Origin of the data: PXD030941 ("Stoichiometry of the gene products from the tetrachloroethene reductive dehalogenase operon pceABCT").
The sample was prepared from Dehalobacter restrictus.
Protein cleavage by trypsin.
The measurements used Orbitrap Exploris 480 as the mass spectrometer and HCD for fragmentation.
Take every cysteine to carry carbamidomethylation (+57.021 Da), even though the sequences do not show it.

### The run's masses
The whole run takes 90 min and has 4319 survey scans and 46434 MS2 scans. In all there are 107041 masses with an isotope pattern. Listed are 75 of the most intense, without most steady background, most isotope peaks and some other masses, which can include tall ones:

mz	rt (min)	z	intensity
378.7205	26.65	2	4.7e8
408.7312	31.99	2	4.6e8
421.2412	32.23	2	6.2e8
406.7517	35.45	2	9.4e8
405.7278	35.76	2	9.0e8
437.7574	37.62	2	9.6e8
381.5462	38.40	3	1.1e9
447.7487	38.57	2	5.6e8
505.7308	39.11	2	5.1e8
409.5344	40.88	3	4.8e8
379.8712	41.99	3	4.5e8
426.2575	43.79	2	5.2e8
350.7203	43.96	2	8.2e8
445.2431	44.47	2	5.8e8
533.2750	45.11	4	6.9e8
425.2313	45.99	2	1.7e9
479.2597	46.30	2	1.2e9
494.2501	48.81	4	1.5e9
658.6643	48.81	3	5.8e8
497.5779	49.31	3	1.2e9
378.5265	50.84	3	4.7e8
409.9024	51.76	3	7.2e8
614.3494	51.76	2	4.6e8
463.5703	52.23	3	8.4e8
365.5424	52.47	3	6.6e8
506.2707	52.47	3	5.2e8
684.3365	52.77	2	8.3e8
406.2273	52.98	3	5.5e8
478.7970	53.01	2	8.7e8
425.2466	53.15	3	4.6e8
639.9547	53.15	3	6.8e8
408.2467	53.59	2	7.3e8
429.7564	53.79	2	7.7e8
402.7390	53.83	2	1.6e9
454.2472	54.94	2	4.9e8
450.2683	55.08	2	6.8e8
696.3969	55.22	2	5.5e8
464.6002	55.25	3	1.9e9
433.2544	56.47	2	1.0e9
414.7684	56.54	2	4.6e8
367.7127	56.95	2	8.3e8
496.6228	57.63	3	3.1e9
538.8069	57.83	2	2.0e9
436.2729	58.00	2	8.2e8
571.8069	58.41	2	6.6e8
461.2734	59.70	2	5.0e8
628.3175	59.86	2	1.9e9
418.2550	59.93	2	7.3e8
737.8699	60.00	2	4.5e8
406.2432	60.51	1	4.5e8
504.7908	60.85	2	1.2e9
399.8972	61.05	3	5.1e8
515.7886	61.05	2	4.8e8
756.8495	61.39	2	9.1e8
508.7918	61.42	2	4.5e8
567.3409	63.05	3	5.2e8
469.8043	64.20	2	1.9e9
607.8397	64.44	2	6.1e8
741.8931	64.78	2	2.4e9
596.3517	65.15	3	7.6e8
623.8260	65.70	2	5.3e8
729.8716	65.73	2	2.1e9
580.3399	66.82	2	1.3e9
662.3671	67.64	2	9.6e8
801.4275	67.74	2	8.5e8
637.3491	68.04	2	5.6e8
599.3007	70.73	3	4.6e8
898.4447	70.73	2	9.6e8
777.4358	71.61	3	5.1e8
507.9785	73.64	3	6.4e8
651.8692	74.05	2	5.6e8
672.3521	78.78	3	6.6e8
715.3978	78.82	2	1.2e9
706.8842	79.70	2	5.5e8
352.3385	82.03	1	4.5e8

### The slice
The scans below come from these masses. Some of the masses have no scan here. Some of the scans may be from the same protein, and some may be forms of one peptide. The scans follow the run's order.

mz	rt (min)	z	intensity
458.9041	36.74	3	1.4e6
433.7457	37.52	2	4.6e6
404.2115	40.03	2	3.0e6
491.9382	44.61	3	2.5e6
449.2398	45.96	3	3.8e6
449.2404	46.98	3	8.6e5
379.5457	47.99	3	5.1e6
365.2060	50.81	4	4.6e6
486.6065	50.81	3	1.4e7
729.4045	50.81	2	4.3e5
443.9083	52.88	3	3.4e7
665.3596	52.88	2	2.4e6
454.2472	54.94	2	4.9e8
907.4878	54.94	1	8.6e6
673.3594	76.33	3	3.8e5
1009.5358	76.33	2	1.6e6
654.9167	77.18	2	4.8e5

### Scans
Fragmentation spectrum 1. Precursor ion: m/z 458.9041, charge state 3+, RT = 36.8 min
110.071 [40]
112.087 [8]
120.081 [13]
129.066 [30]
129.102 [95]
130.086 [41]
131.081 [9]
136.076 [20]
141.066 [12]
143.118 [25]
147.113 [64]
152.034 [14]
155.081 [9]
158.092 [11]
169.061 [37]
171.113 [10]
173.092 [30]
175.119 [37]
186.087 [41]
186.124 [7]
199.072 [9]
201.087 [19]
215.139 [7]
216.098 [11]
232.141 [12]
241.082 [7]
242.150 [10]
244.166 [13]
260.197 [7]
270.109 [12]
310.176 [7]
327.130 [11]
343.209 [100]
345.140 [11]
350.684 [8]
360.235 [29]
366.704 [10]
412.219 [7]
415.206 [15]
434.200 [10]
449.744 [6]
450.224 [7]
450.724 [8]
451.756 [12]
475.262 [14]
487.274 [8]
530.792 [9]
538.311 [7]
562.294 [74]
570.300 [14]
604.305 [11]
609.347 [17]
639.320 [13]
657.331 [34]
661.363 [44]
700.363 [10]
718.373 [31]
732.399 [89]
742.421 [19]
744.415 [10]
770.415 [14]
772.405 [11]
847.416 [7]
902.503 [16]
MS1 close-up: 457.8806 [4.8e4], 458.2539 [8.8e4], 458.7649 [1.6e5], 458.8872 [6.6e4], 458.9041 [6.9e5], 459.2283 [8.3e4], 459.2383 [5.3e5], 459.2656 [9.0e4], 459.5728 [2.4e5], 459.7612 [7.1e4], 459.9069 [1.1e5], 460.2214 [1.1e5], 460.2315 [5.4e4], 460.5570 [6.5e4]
Fragment ions: 343.209 y3-NH3, 129.102 y1-H2O, 732.399 y7, 562.294 y5, 147.113 y1, 661.363 y6, 130.086 y1-NH3, 186.087 b2, 169.061 b2-NH3, 129.066 internal AG, 360.235 y3, 143.118 internal GI-CO, 902.503 y9, 475.262 y4, 451.756 y9(2+), 327.130 internal QES-H2O, 345.140 internal QES, 216.098 internal SAG, 158.092 a2, 242.150 internal AGI, 366.704 y7(2+), 171.113 internal GI, 530.792 y11(2+), 487.274 y10(2+), 112.087 imm R-NH3
Rank 1: GQESAGIAVSDGRK
Est. probability: 99%
Protein: Amidophosphoribosyltransferase (purF, A0A857DGT2)

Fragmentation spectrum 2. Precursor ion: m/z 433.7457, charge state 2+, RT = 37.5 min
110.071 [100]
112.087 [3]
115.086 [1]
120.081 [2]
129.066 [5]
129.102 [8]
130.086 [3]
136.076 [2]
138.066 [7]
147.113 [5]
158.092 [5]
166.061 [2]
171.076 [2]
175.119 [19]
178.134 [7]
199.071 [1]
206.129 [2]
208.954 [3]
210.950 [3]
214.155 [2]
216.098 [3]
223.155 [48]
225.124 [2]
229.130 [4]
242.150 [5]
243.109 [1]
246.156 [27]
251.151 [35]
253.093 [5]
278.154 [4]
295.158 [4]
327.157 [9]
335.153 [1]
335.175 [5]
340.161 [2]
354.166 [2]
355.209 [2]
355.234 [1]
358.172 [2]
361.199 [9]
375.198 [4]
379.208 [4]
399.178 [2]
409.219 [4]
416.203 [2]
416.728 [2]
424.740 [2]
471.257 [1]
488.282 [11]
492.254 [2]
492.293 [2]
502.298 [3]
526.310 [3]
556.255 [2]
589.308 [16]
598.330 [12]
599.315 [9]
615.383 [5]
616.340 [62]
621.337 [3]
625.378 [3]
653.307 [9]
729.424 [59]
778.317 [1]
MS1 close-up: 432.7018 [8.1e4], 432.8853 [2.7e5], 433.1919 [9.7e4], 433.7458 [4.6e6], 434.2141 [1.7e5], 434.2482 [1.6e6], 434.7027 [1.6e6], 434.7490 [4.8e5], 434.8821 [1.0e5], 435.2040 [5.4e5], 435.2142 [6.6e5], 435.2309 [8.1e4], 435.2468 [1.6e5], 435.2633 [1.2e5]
Fragment ions: 110.071 imm H, 616.340 y5, 729.424 y6, 223.155 a2, 251.151 b2, 246.156 y2, 175.119 y1, 598.330 y5-H2O, 488.282 y4, 599.315 y5-NH3, 361.199 b3-H2O, 242.150 internal LQ, 158.092 y1-NH3, 379.208 b3, 375.198 y3, 229.130 y2-NH3, 621.337 b5, 112.087 imm R-NH3, 492.293 b4, 214.155 internal LQ-CO, 358.172 y3-NH3, 424.740 prec-H2O(2+), 471.257 y4-NH3, 355.234 internal LQI
Rank 1: HLQIEAR
Est. probability: 99%
Protein: Indolepyruvate oxidoreductase subunit IorA (iorA, A0A857DI24)

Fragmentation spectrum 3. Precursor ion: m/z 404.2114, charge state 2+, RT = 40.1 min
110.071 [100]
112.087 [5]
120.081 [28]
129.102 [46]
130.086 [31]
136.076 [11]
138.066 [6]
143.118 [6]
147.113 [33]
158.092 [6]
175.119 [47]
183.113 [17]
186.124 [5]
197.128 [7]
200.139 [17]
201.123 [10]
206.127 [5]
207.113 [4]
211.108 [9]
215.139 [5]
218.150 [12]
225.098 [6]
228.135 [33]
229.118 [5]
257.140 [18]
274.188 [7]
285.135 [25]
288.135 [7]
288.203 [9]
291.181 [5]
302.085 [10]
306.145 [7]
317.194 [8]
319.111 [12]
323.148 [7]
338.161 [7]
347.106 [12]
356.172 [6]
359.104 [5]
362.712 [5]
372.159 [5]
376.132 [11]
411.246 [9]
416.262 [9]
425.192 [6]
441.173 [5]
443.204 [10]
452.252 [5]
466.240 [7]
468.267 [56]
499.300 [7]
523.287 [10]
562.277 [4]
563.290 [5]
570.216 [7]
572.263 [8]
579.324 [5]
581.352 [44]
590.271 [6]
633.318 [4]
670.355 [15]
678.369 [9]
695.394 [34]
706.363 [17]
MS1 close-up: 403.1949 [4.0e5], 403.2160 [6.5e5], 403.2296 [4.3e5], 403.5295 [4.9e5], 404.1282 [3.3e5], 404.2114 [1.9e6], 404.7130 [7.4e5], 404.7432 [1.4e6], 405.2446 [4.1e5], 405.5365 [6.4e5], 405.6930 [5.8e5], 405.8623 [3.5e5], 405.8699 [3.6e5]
Fragment ions: 110.071 imm H, 129.102 y1-H2O, 147.113 y1, 130.086 y1-NH3, 120.081 imm F, 285.135 b2, 257.140 a2, 200.139 y2-H2O, 670.355 y6, 218.150 y2, 523.287 y5, 443.204 b4, 201.123 y2-NH3, 572.263 b5-H2O, 306.145 internal FAS, 338.161 b3-H2O, 288.135 internal FAS-H2O, 425.192 b4-H2O, 590.271 b5, 356.172 b3, 452.252 y4, 562.277 a5
Rank 1: HFASFAK
Est. probability: 99%
Protein: Indolepyruvate oxidoreductase subunit IorA (iorA, A0A857DI24)

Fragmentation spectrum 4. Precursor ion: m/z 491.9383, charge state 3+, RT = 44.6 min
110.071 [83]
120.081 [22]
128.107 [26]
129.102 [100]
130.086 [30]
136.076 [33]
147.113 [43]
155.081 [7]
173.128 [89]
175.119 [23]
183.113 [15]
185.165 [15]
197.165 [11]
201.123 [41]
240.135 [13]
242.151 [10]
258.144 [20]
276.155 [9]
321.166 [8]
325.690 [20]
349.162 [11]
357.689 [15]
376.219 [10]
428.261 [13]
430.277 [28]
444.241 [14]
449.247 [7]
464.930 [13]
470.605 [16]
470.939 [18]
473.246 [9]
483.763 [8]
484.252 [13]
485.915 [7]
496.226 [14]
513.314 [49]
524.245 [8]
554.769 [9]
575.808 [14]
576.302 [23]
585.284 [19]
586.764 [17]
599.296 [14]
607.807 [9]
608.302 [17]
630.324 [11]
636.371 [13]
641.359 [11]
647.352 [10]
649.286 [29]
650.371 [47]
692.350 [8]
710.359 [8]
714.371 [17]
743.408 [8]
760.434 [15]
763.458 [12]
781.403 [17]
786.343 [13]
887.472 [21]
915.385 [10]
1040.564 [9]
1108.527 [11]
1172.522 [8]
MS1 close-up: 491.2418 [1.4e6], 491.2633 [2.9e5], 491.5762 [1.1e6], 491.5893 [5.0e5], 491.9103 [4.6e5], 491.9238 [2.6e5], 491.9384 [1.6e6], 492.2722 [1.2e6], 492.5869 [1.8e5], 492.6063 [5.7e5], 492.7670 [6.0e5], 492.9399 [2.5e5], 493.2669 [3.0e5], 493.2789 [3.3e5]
Fragment ions: 110.071 imm H, 513.314 y5-CH4SO, 650.371 y6-CH4SO, 136.076 imm Y, 430.277 y4, 175.119 y1, 325.690 y6-CH4SO(2+), 470.939 prec-CH4SO(3+) M+1, 714.371 y6, 608.302 y10-NH3(2+), 470.605 prec-CH4SO(3+), 760.434 b6, 357.689 y6(2+), 763.458 y7-CH4SO, 630.324 b5-NH3, 647.352 b5, 1040.564 y9-CH4SO, 743.408 b6-NH3, 449.247 b7(2+)
Rank 1: KLQNYIHM(+15.99)GVVR
Est. probability: 90%
Protein: Helix-turn-helix domain-containing protein (GQ588_04385, A0A857DGB4)
Likely co-fragmented peptide: VTVGSIEHPM(+15.99)EEK [z=3] - 147.113 y1, 201.123 b2, 276.155 y2, 649.286 y5, 786.343 y6, 915.385 y7, 1172.522 y10

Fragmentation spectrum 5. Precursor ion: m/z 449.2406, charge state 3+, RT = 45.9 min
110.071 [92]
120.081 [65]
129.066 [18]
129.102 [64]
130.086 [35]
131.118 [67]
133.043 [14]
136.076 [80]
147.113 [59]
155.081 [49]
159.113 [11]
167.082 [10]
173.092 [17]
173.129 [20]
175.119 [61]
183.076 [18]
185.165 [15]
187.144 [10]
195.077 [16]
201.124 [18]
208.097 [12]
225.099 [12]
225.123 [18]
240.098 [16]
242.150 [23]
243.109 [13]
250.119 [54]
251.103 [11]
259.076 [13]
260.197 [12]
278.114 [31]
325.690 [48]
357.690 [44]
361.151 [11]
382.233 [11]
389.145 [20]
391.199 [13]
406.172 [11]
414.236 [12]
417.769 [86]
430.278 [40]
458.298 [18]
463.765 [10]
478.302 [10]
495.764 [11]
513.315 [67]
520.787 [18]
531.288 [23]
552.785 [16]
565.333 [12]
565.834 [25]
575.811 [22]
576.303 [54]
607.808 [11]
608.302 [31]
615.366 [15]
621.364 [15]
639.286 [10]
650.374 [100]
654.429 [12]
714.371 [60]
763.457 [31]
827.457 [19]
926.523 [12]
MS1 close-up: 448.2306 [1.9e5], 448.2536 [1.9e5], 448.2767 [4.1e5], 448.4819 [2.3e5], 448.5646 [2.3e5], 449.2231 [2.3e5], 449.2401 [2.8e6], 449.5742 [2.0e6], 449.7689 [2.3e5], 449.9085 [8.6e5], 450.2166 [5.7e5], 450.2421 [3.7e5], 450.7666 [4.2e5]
Relative to scan 4, the neutral mass is about 128.09 Da lighter. The peaks in common include that scan's y1, y4, y6 and y6(2+).
Fragment ions: 650.374 y6-CH4SO, 110.071 imm H, 136.076 imm Y, 513.315 y5-CH4SO, 175.119 y1, 714.371 y6, 325.690 y6-CH4SO(2+), 357.690 y6(2+), 430.278 y4, 608.302 y10-NH3(2+), 763.457 y7-CH4SO, 242.150 b2, 827.457 y7, 225.123 b2-NH3, 520.787 y9-CH4SO(2+), 552.785 y9(2+), 391.199 internal NYI, 414.236 y7(2+), 926.523 y8-CH4SO, 495.764 y8(2+), 382.233 y7-CH4SO(2+), 406.172 internal QNY, 463.765 y8-CH4SO(2+)
Rank 1: LQNYIHM(+15.99)GVVR
Est. probability: 99%
Protein: Helix-turn-helix domain-containing protein (GQ588_04385, A0A857DGB4)

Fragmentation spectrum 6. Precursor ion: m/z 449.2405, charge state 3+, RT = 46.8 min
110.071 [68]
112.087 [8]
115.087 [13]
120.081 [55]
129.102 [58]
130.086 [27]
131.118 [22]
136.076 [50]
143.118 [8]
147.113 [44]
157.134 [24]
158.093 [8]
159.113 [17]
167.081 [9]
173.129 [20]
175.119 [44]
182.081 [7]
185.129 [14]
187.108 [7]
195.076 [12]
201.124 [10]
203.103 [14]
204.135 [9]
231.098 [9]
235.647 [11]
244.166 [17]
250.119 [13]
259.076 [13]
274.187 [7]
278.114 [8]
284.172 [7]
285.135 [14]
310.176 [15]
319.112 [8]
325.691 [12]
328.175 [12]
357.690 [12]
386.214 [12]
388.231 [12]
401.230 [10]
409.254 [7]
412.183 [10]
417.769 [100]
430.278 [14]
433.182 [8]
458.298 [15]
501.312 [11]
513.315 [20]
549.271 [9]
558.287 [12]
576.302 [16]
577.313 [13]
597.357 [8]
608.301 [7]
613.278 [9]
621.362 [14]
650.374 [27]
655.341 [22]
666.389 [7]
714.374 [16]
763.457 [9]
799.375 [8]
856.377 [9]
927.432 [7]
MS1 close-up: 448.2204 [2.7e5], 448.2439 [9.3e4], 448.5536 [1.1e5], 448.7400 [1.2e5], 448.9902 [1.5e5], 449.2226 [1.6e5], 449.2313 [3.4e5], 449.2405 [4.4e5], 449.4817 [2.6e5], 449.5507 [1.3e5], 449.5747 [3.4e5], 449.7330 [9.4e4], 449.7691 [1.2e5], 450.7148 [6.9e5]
The same precursor as scan 5. Recurring here: scan 5's y1, y4, y6 and y6(2+).
Fragment ions: 110.071 imm H, 136.076 imm Y, 175.119 y1, 650.374 y6-CH4SO, 513.315 y5-CH4SO, 714.374 y6, 430.278 y4, 577.313 y5, 325.691 y6-CH4SO(2+), 357.690 y6(2+), 763.457 y7-CH4SO, 158.093 y1-NH3, 112.087 imm R-NH3, 608.301 y10-NH3(2+), 274.187 y2
Rank 1: LQNYIHM(+15.99)GVVR
Est. probability: 99%
Protein: Helix-turn-helix domain-containing protein (GQ588_04385, A0A857DGB4)

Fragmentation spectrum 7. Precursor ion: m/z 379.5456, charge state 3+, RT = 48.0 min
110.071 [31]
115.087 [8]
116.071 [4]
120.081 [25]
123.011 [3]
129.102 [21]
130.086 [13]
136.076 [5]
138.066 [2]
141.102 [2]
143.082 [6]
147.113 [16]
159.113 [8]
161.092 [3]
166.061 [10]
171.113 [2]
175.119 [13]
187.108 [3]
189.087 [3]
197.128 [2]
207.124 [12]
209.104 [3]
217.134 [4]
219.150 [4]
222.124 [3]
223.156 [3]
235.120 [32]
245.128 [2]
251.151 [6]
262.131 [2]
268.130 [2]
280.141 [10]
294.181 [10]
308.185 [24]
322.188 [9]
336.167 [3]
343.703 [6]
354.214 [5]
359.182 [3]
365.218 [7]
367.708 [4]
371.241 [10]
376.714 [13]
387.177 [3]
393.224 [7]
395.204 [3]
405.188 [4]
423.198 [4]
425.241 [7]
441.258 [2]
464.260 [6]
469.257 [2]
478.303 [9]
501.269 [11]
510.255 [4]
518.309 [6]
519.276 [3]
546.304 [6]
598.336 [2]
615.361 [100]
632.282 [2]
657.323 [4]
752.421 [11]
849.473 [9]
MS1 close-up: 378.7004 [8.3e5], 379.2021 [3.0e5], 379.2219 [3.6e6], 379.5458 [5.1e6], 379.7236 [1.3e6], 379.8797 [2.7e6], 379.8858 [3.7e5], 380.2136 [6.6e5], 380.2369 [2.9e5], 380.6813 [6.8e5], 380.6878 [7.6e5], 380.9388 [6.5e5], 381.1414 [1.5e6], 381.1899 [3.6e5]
Fragment ions: 615.361 y5, 235.120 internal PH, 110.071 imm H, 120.081 imm F, 308.185 y5(2+), 376.714 y6(2+), 175.119 y1, 207.124 internal PH-CO, 752.421 y6, 371.241 y3, 849.473 y7, 159.113 a2, 425.241 y7(2+), 518.309 y4, 354.214 y3-NH3, 423.198 internal STPH, 217.134 internal PF-CO, 161.092 internal ST-CO, 187.108 b2, 519.276 y9(2+), 189.087 internal ST, 336.167 internal TPH, 598.336 y5-NH3, 245.128 internal PF, 197.128 internal PV
Rank 1: VSTPHPFPVR
Est. probability: 99%
Protein: Indolepyruvate oxidoreductase subunit IorA (iorA, A0A857DI24)

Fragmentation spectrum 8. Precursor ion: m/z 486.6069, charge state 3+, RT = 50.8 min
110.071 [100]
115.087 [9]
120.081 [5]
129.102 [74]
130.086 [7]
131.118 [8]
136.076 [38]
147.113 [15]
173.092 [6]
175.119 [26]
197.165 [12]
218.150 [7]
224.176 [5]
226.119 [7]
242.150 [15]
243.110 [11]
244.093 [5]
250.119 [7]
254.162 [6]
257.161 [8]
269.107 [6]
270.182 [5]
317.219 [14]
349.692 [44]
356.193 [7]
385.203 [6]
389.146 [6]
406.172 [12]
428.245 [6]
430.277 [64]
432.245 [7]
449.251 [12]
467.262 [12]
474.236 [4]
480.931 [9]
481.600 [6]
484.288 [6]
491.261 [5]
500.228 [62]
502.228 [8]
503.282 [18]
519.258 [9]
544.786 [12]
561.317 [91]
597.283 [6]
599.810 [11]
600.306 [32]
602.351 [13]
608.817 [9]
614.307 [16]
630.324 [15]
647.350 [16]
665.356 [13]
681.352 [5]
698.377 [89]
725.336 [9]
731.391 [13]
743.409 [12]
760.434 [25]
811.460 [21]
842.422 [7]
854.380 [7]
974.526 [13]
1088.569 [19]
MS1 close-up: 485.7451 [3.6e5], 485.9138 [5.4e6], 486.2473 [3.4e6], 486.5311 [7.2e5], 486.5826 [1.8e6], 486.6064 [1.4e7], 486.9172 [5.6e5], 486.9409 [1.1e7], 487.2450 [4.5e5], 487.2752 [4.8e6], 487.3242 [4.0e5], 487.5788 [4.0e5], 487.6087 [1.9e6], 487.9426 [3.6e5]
Compared with scan 4, the neutral mass is about 15.99 Da lighter. The peaks in common include scan 4's b5, b6, b7(2+), y1 and y4. Moved by the same mass, divided by the ion's charge: that scan's y6 to 698.377, y6(2+) to 349.692.
Fragment ions: 110.071 imm H, 561.317 y5, 698.377 y6, 430.277 y4, 349.692 y6(2+), 136.076 imm Y, 600.306 y10-NH3(2+), 175.119 y1, 760.434 b6, 811.460 y7, 1088.569 y9, 647.350 b5, 242.150 internal LQ, 630.324 b5-NH3, 974.526 y8, 665.356 y11(2+), 467.262 b4-NH3, 544.786 y9(2+), 449.251 b7(2+), 743.409 b6-NH3, 406.172 internal QNY, 243.110 internal QN, 480.931 prec-NH3(3+), 519.258 internal LQNY, 608.817 y10(2+), 257.161 y2-NH3, 356.193 internal LQN, 484.288 b4, 269.107 internal HM, 681.352 y6-NH3, 224.176 b2-H2O
Rank 1: KLQNYIHMGVVR
Est. probability: 99%
Protein: Helix-turn-helix domain-containing protein (GQ588_04385, A0A857DGB4)

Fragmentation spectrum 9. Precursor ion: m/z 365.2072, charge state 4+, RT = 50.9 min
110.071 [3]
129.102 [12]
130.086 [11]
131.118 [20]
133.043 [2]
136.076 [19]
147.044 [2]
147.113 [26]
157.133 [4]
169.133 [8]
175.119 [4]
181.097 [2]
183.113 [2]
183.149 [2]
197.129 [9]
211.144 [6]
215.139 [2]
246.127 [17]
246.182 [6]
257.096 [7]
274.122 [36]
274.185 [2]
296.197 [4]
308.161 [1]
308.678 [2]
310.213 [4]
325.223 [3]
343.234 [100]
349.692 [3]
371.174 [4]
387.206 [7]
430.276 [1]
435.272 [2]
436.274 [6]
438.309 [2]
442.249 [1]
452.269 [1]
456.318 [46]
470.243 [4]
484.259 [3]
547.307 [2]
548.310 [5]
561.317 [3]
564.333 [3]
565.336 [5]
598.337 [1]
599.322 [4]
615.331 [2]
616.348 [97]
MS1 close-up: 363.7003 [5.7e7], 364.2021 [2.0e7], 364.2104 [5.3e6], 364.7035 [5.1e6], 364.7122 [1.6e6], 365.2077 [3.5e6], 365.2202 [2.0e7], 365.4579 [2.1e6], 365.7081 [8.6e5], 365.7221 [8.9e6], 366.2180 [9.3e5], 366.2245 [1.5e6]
Fragment ions: -
Rank 1: no reliable match

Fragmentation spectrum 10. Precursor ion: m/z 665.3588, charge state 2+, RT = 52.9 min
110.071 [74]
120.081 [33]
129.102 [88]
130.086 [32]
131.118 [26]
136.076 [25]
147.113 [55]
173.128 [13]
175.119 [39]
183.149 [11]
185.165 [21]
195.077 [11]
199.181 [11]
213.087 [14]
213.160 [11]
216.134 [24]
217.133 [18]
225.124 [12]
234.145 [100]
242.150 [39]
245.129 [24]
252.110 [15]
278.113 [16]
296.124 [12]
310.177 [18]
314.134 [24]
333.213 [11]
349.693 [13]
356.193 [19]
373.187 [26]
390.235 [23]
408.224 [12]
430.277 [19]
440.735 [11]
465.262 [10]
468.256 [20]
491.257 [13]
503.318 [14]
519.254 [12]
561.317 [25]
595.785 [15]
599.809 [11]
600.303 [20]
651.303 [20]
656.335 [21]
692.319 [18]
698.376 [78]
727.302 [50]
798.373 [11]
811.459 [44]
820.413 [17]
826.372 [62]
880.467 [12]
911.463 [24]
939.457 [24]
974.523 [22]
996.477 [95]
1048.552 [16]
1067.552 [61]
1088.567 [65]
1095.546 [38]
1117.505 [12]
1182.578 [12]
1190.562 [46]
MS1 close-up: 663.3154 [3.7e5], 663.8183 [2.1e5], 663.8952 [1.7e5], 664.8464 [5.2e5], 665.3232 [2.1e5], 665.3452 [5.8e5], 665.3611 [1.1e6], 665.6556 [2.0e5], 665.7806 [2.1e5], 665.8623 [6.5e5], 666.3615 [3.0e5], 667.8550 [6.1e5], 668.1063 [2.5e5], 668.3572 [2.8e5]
Compared with scan 6, this peptide measures about 16.00 Da lighter. Shared peaks include scan 6's y1 and y4. Moved by the same mass, divided by the ion's charge: scan 6's y5 to 561.317, y6 to 698.376, y6(2+) to 349.693.
Fragment ions: 698.376 y6, 110.071 imm H, 1088.567 y9, 811.459 y7, 175.119 y1, 242.150 b2, 561.317 y5, 136.076 imm Y, 939.457 b8-H2O, 974.523 y8, 600.303 y10-NH3(2+), 356.193 b3, 430.277 y4, 349.693 y6(2+), 225.124 b2-NH3, 519.254 b4
Rank 1: LQNYIHMGVVR
Est. probability: 99%
Protein: Helix-turn-helix domain-containing protein (GQ588_04385, A0A857DGB4)

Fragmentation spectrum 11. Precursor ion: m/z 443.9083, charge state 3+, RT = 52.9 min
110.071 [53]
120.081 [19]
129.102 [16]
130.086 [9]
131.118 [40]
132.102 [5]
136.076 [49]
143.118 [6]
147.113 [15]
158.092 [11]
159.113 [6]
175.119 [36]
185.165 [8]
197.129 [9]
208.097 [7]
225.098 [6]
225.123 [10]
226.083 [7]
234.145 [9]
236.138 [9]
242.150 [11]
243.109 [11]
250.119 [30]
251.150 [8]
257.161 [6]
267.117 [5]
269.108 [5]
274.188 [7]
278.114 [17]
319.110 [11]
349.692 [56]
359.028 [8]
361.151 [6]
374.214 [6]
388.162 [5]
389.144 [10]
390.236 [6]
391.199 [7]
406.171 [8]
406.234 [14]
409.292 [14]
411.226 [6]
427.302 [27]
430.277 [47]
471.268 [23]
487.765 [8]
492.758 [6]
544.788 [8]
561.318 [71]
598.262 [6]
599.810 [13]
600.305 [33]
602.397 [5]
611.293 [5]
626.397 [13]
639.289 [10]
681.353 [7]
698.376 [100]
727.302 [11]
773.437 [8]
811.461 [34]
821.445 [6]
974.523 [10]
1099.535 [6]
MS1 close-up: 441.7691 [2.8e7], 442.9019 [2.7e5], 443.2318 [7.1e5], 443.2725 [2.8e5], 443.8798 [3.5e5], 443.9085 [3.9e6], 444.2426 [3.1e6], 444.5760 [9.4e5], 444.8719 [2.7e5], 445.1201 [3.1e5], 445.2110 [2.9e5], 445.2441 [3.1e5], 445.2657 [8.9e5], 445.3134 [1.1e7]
The same neutral mass as scan 10, at another charge and at about the same time. Shared peaks include that scan's b2, y1, y4, y5, y6, y6(2+), y7 and y8.
Fragment ions: 698.376 y6, 561.318 y5, 349.692 y6(2+), 110.071 imm H, 136.076 imm Y, 430.277 y4, 175.119 y1, 811.461 y7, 600.305 y10-NH3(2+), 250.119 internal NY-CO, 278.114 internal NY, 406.234 y7(2+), 242.150 b2, 158.092 y1-NH3, 243.109 internal QN, 225.123 b2-NH3, 974.523 y8, 406.171 internal QNY, 487.765 y8(2+), 251.150 internal IH, 544.788 y9(2+), 391.199 internal NYI, 681.353 y6-NH3, 274.188 y2, 257.161 y2-NH3, 269.108 internal HM
Rank 1: LQNYIHMGVVR
Est. probability: 99%
Protein: Helix-turn-helix domain-containing protein (GQ588_04385, A0A857DGB4)

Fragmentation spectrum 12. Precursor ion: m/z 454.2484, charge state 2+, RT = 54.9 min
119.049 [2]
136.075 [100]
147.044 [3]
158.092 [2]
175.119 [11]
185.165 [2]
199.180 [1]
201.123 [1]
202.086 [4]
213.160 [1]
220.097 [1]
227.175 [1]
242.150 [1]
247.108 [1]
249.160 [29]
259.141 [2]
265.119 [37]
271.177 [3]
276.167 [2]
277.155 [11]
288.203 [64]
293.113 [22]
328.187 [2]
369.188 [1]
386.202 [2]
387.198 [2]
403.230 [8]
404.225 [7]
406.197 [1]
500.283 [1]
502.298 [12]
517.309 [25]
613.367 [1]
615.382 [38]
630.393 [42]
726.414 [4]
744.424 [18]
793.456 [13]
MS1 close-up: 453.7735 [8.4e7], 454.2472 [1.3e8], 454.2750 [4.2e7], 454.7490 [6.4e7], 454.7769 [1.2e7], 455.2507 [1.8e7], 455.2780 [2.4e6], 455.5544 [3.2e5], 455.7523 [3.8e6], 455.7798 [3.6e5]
Fragment ions: 136.075 imm Y, 288.203 y2, 615.382 y5, 265.119 a2, 293.113 b2, 744.424 y6, 502.298 y4, 175.119 y1, 403.230 y3, 726.414 y6-H2O, 271.177 y2-NH3, 185.165 internal IV-CO, 158.092 y1-NH3, 328.187 internal IVD, 386.202 y3-NH3, 406.197 b3, 213.160 internal IV
Rank 1: YEIVDIR
Est. probability: 99%

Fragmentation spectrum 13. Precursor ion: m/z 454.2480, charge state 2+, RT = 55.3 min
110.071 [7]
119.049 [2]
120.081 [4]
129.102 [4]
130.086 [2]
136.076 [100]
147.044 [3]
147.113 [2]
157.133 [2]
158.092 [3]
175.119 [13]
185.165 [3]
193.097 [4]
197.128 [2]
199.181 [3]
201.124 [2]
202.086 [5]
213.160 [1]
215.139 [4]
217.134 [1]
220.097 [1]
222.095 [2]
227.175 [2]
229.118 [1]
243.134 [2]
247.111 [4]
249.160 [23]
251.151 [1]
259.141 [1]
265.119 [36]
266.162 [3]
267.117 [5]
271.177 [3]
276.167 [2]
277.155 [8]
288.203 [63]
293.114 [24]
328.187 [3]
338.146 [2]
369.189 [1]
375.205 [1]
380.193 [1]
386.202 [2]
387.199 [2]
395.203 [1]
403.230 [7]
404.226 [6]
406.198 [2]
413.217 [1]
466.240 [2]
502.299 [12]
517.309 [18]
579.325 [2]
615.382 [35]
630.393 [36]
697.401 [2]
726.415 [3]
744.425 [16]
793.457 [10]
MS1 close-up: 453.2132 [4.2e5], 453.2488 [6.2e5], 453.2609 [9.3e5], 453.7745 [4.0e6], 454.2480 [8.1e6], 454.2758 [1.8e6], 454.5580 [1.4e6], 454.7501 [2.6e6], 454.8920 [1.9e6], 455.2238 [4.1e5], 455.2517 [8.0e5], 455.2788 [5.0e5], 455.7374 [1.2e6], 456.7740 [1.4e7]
The same precursor as scan 12 and at about the same time. Shared peaks include that scan's b2, b3, y1, y2, y3, y4, y5 and y6.
Fragment ions: 136.076 imm Y, 288.203 y2, 265.119 a2, 615.382 y5, 293.114 b2, 744.425 y6, 175.119 y1, 502.299 y4, 403.230 y3, 215.139 internal EI-CO, 726.415 y6-H2O, 271.177 y2-NH3, 185.165 internal IV-CO, 328.187 internal IVD, 158.092 y1-NH3, 243.134 internal EI, 386.202 y3-NH3, 406.198 b3, 201.124 internal DI-CO, 229.118 internal DI, 213.160 internal IV
Rank 1: YEIVDIR
Est. probability: 99%

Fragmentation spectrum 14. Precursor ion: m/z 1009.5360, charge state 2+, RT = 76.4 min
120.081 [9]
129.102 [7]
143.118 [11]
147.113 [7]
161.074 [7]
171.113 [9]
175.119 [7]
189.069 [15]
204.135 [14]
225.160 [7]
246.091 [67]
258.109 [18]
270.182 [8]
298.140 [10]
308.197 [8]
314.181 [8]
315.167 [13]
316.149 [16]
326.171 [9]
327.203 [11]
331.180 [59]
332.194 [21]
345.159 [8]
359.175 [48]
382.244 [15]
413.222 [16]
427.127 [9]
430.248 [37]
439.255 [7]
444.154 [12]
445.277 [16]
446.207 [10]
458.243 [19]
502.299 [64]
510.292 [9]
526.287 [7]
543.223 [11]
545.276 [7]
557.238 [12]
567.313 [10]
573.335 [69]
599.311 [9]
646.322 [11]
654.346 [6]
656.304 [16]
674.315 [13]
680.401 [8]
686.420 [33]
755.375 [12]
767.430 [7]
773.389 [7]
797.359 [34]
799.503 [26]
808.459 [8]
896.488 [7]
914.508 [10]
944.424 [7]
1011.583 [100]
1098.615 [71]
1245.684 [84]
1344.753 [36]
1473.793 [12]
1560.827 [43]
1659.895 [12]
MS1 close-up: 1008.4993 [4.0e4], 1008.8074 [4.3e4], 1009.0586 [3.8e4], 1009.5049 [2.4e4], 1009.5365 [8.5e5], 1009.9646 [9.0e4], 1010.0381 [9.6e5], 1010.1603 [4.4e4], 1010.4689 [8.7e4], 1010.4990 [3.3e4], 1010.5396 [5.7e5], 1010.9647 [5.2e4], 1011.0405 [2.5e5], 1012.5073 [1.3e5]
Fragment ions: 1011.583 y10, 1245.684 y12, 1098.615 y11, 573.335 y6, 246.091 b3, 502.299 y5, 331.180 a4, 359.175 b4, 1560.827 y15, 430.248 a5, 1344.753 y13, 686.420 y7, 799.503 y8, 332.194 y3, 458.243 b5, 316.149 internal VSE, 445.277 y4, 656.304 b7-H2O, 189.069 b2, 204.135 y2, 674.315 b7, 315.167 y3-NH3, 755.375 b8-H2O, 1473.793 y14, 1659.895 y16, 646.322 a7, 143.118 internal GL-CO, 567.313 internal PDLLAG, 298.140 internal VSE-H2O, 171.113 internal GL, 120.081 imm F, 326.171 internal PDL, 510.292 internal PDLLA, 314.181 y3-H2O, 270.182 internal GLV, 161.074 a2, 773.389 b8, 129.102 y1-H2O, 147.113 y1, 545.276 b6, 439.255 internal PDLL
Rank 1: GMGLVSEVFSPDLLAGLQGK
Est. probability: 99%
Protein: Amidophosphoribosyltransferase (purF, A0A857DGT2)

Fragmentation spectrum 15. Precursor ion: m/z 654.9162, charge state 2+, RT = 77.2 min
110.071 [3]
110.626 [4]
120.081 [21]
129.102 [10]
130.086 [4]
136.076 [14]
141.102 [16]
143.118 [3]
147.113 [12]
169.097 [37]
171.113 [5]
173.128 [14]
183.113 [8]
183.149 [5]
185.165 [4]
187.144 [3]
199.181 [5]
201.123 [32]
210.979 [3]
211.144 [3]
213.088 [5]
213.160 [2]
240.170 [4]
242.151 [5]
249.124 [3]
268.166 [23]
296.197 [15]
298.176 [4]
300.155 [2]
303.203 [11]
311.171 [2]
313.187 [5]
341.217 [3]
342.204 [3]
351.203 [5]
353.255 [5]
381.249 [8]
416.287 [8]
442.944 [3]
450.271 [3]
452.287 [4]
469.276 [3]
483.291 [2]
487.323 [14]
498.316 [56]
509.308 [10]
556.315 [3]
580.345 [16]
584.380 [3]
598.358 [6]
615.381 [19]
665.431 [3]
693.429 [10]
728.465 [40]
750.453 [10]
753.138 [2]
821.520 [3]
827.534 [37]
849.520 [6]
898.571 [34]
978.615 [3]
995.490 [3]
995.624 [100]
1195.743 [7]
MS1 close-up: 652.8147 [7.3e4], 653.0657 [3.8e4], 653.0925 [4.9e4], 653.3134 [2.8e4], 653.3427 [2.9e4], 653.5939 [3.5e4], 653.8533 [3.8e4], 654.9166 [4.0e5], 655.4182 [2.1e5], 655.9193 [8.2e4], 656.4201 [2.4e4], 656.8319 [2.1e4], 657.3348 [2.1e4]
Fragment ions: 995.624 y10, 498.316 y10(2+), 728.465 y7, 169.097 internal PA, 827.534 y8, 898.571 y9, 201.123 b2, 268.166 internal PAV, 615.381 y6, 580.345 internal PAVLQA, 141.102 internal PA-CO, 296.197 b3-H2O, 173.128 a2, 487.323 y5, 147.113 y1, 303.203 y3, 509.308 internal PAVLQ, 129.102 y1-H2O, 416.287 y4, 183.113 b2-H2O, 381.249 internal IPAV, 1195.743 y12, 598.358 y6-NH3, 242.151 internal LQ, 183.149 internal IP-CO, 313.187 internal LQA, 171.113 internal AV, 130.086 y1-NH3, 185.165 internal VL-CO, 298.176 internal SIP, 211.144 internal IP, 143.118 internal AV-CO, 341.217 internal VLQ, 213.160 internal VL
Rank 1: ISIPAVLQALGVK
Est. probability: 99%
Protein: Indolepyruvate oxidoreductase subunit IorA (iorA, A0A857DI24)

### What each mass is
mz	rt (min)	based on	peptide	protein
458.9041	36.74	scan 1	GQESAGIAVSDGRK	purF
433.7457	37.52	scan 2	HLQIEAR	iorA
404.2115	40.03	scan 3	HFASFAK	iorA
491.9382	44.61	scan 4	KLQNYIHM(+15.99)GVVR	Helix-turn-helix domain-containing protein (A0A857DGB4)
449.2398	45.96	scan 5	LQNYIHM(+15.99)GVVR	Helix-turn-helix domain-containing protein (A0A857DGB4)
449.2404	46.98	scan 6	LQNYIHM(+15.99)GVVR	Helix-turn-helix domain-containing protein (A0A857DGB4)
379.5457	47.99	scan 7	VSTPHPFPVR	iorA
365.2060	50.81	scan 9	not assigned	-
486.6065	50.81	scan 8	KLQNYIHMGVVR	Helix-turn-helix domain-containing protein (A0A857DGB4)
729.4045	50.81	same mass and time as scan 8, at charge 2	KLQNYIHMGVVR	Helix-turn-helix domain-containing protein (A0A857DGB4)
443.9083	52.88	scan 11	LQNYIHMGVVR	Helix-turn-helix domain-containing protein (A0A857DGB4)
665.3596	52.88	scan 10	LQNYIHMGVVR	Helix-turn-helix domain-containing protein (A0A857DGB4)
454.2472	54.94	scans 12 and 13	YEIVDIR	-
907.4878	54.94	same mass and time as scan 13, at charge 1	YEIVDIR	-
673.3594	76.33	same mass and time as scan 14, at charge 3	GMGLVSEVFSPDLLAGLQGK	purF
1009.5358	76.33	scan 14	GMGLVSEVFSPDLLAGLQGK	purF
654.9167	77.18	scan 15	ISIPAVLQALGVK	iorA

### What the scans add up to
- Scans 1 and 14: 2 peptides of Amidophosphoribosyltransferase (purF, A0A857DGT2). These scans cover residues 40-53 and 59-78 of its 466 residues.
- Scans 2, 3, 7 and 15: 4 peptides of Indolepyruvate oxidoreductase subunit IorA (iorA, A0A857DI24). These scans cover residues 121-127, 203-209, 274-283 and 531-543 of its 644 residues.
- Scans 4, 5, 6, 8, 10 and 11: 2 peptides of Helix-turn-helix domain-containing protein (GQ588_04385, A0A857DGB4). These scans cover residues 19-30 of its 228 residues.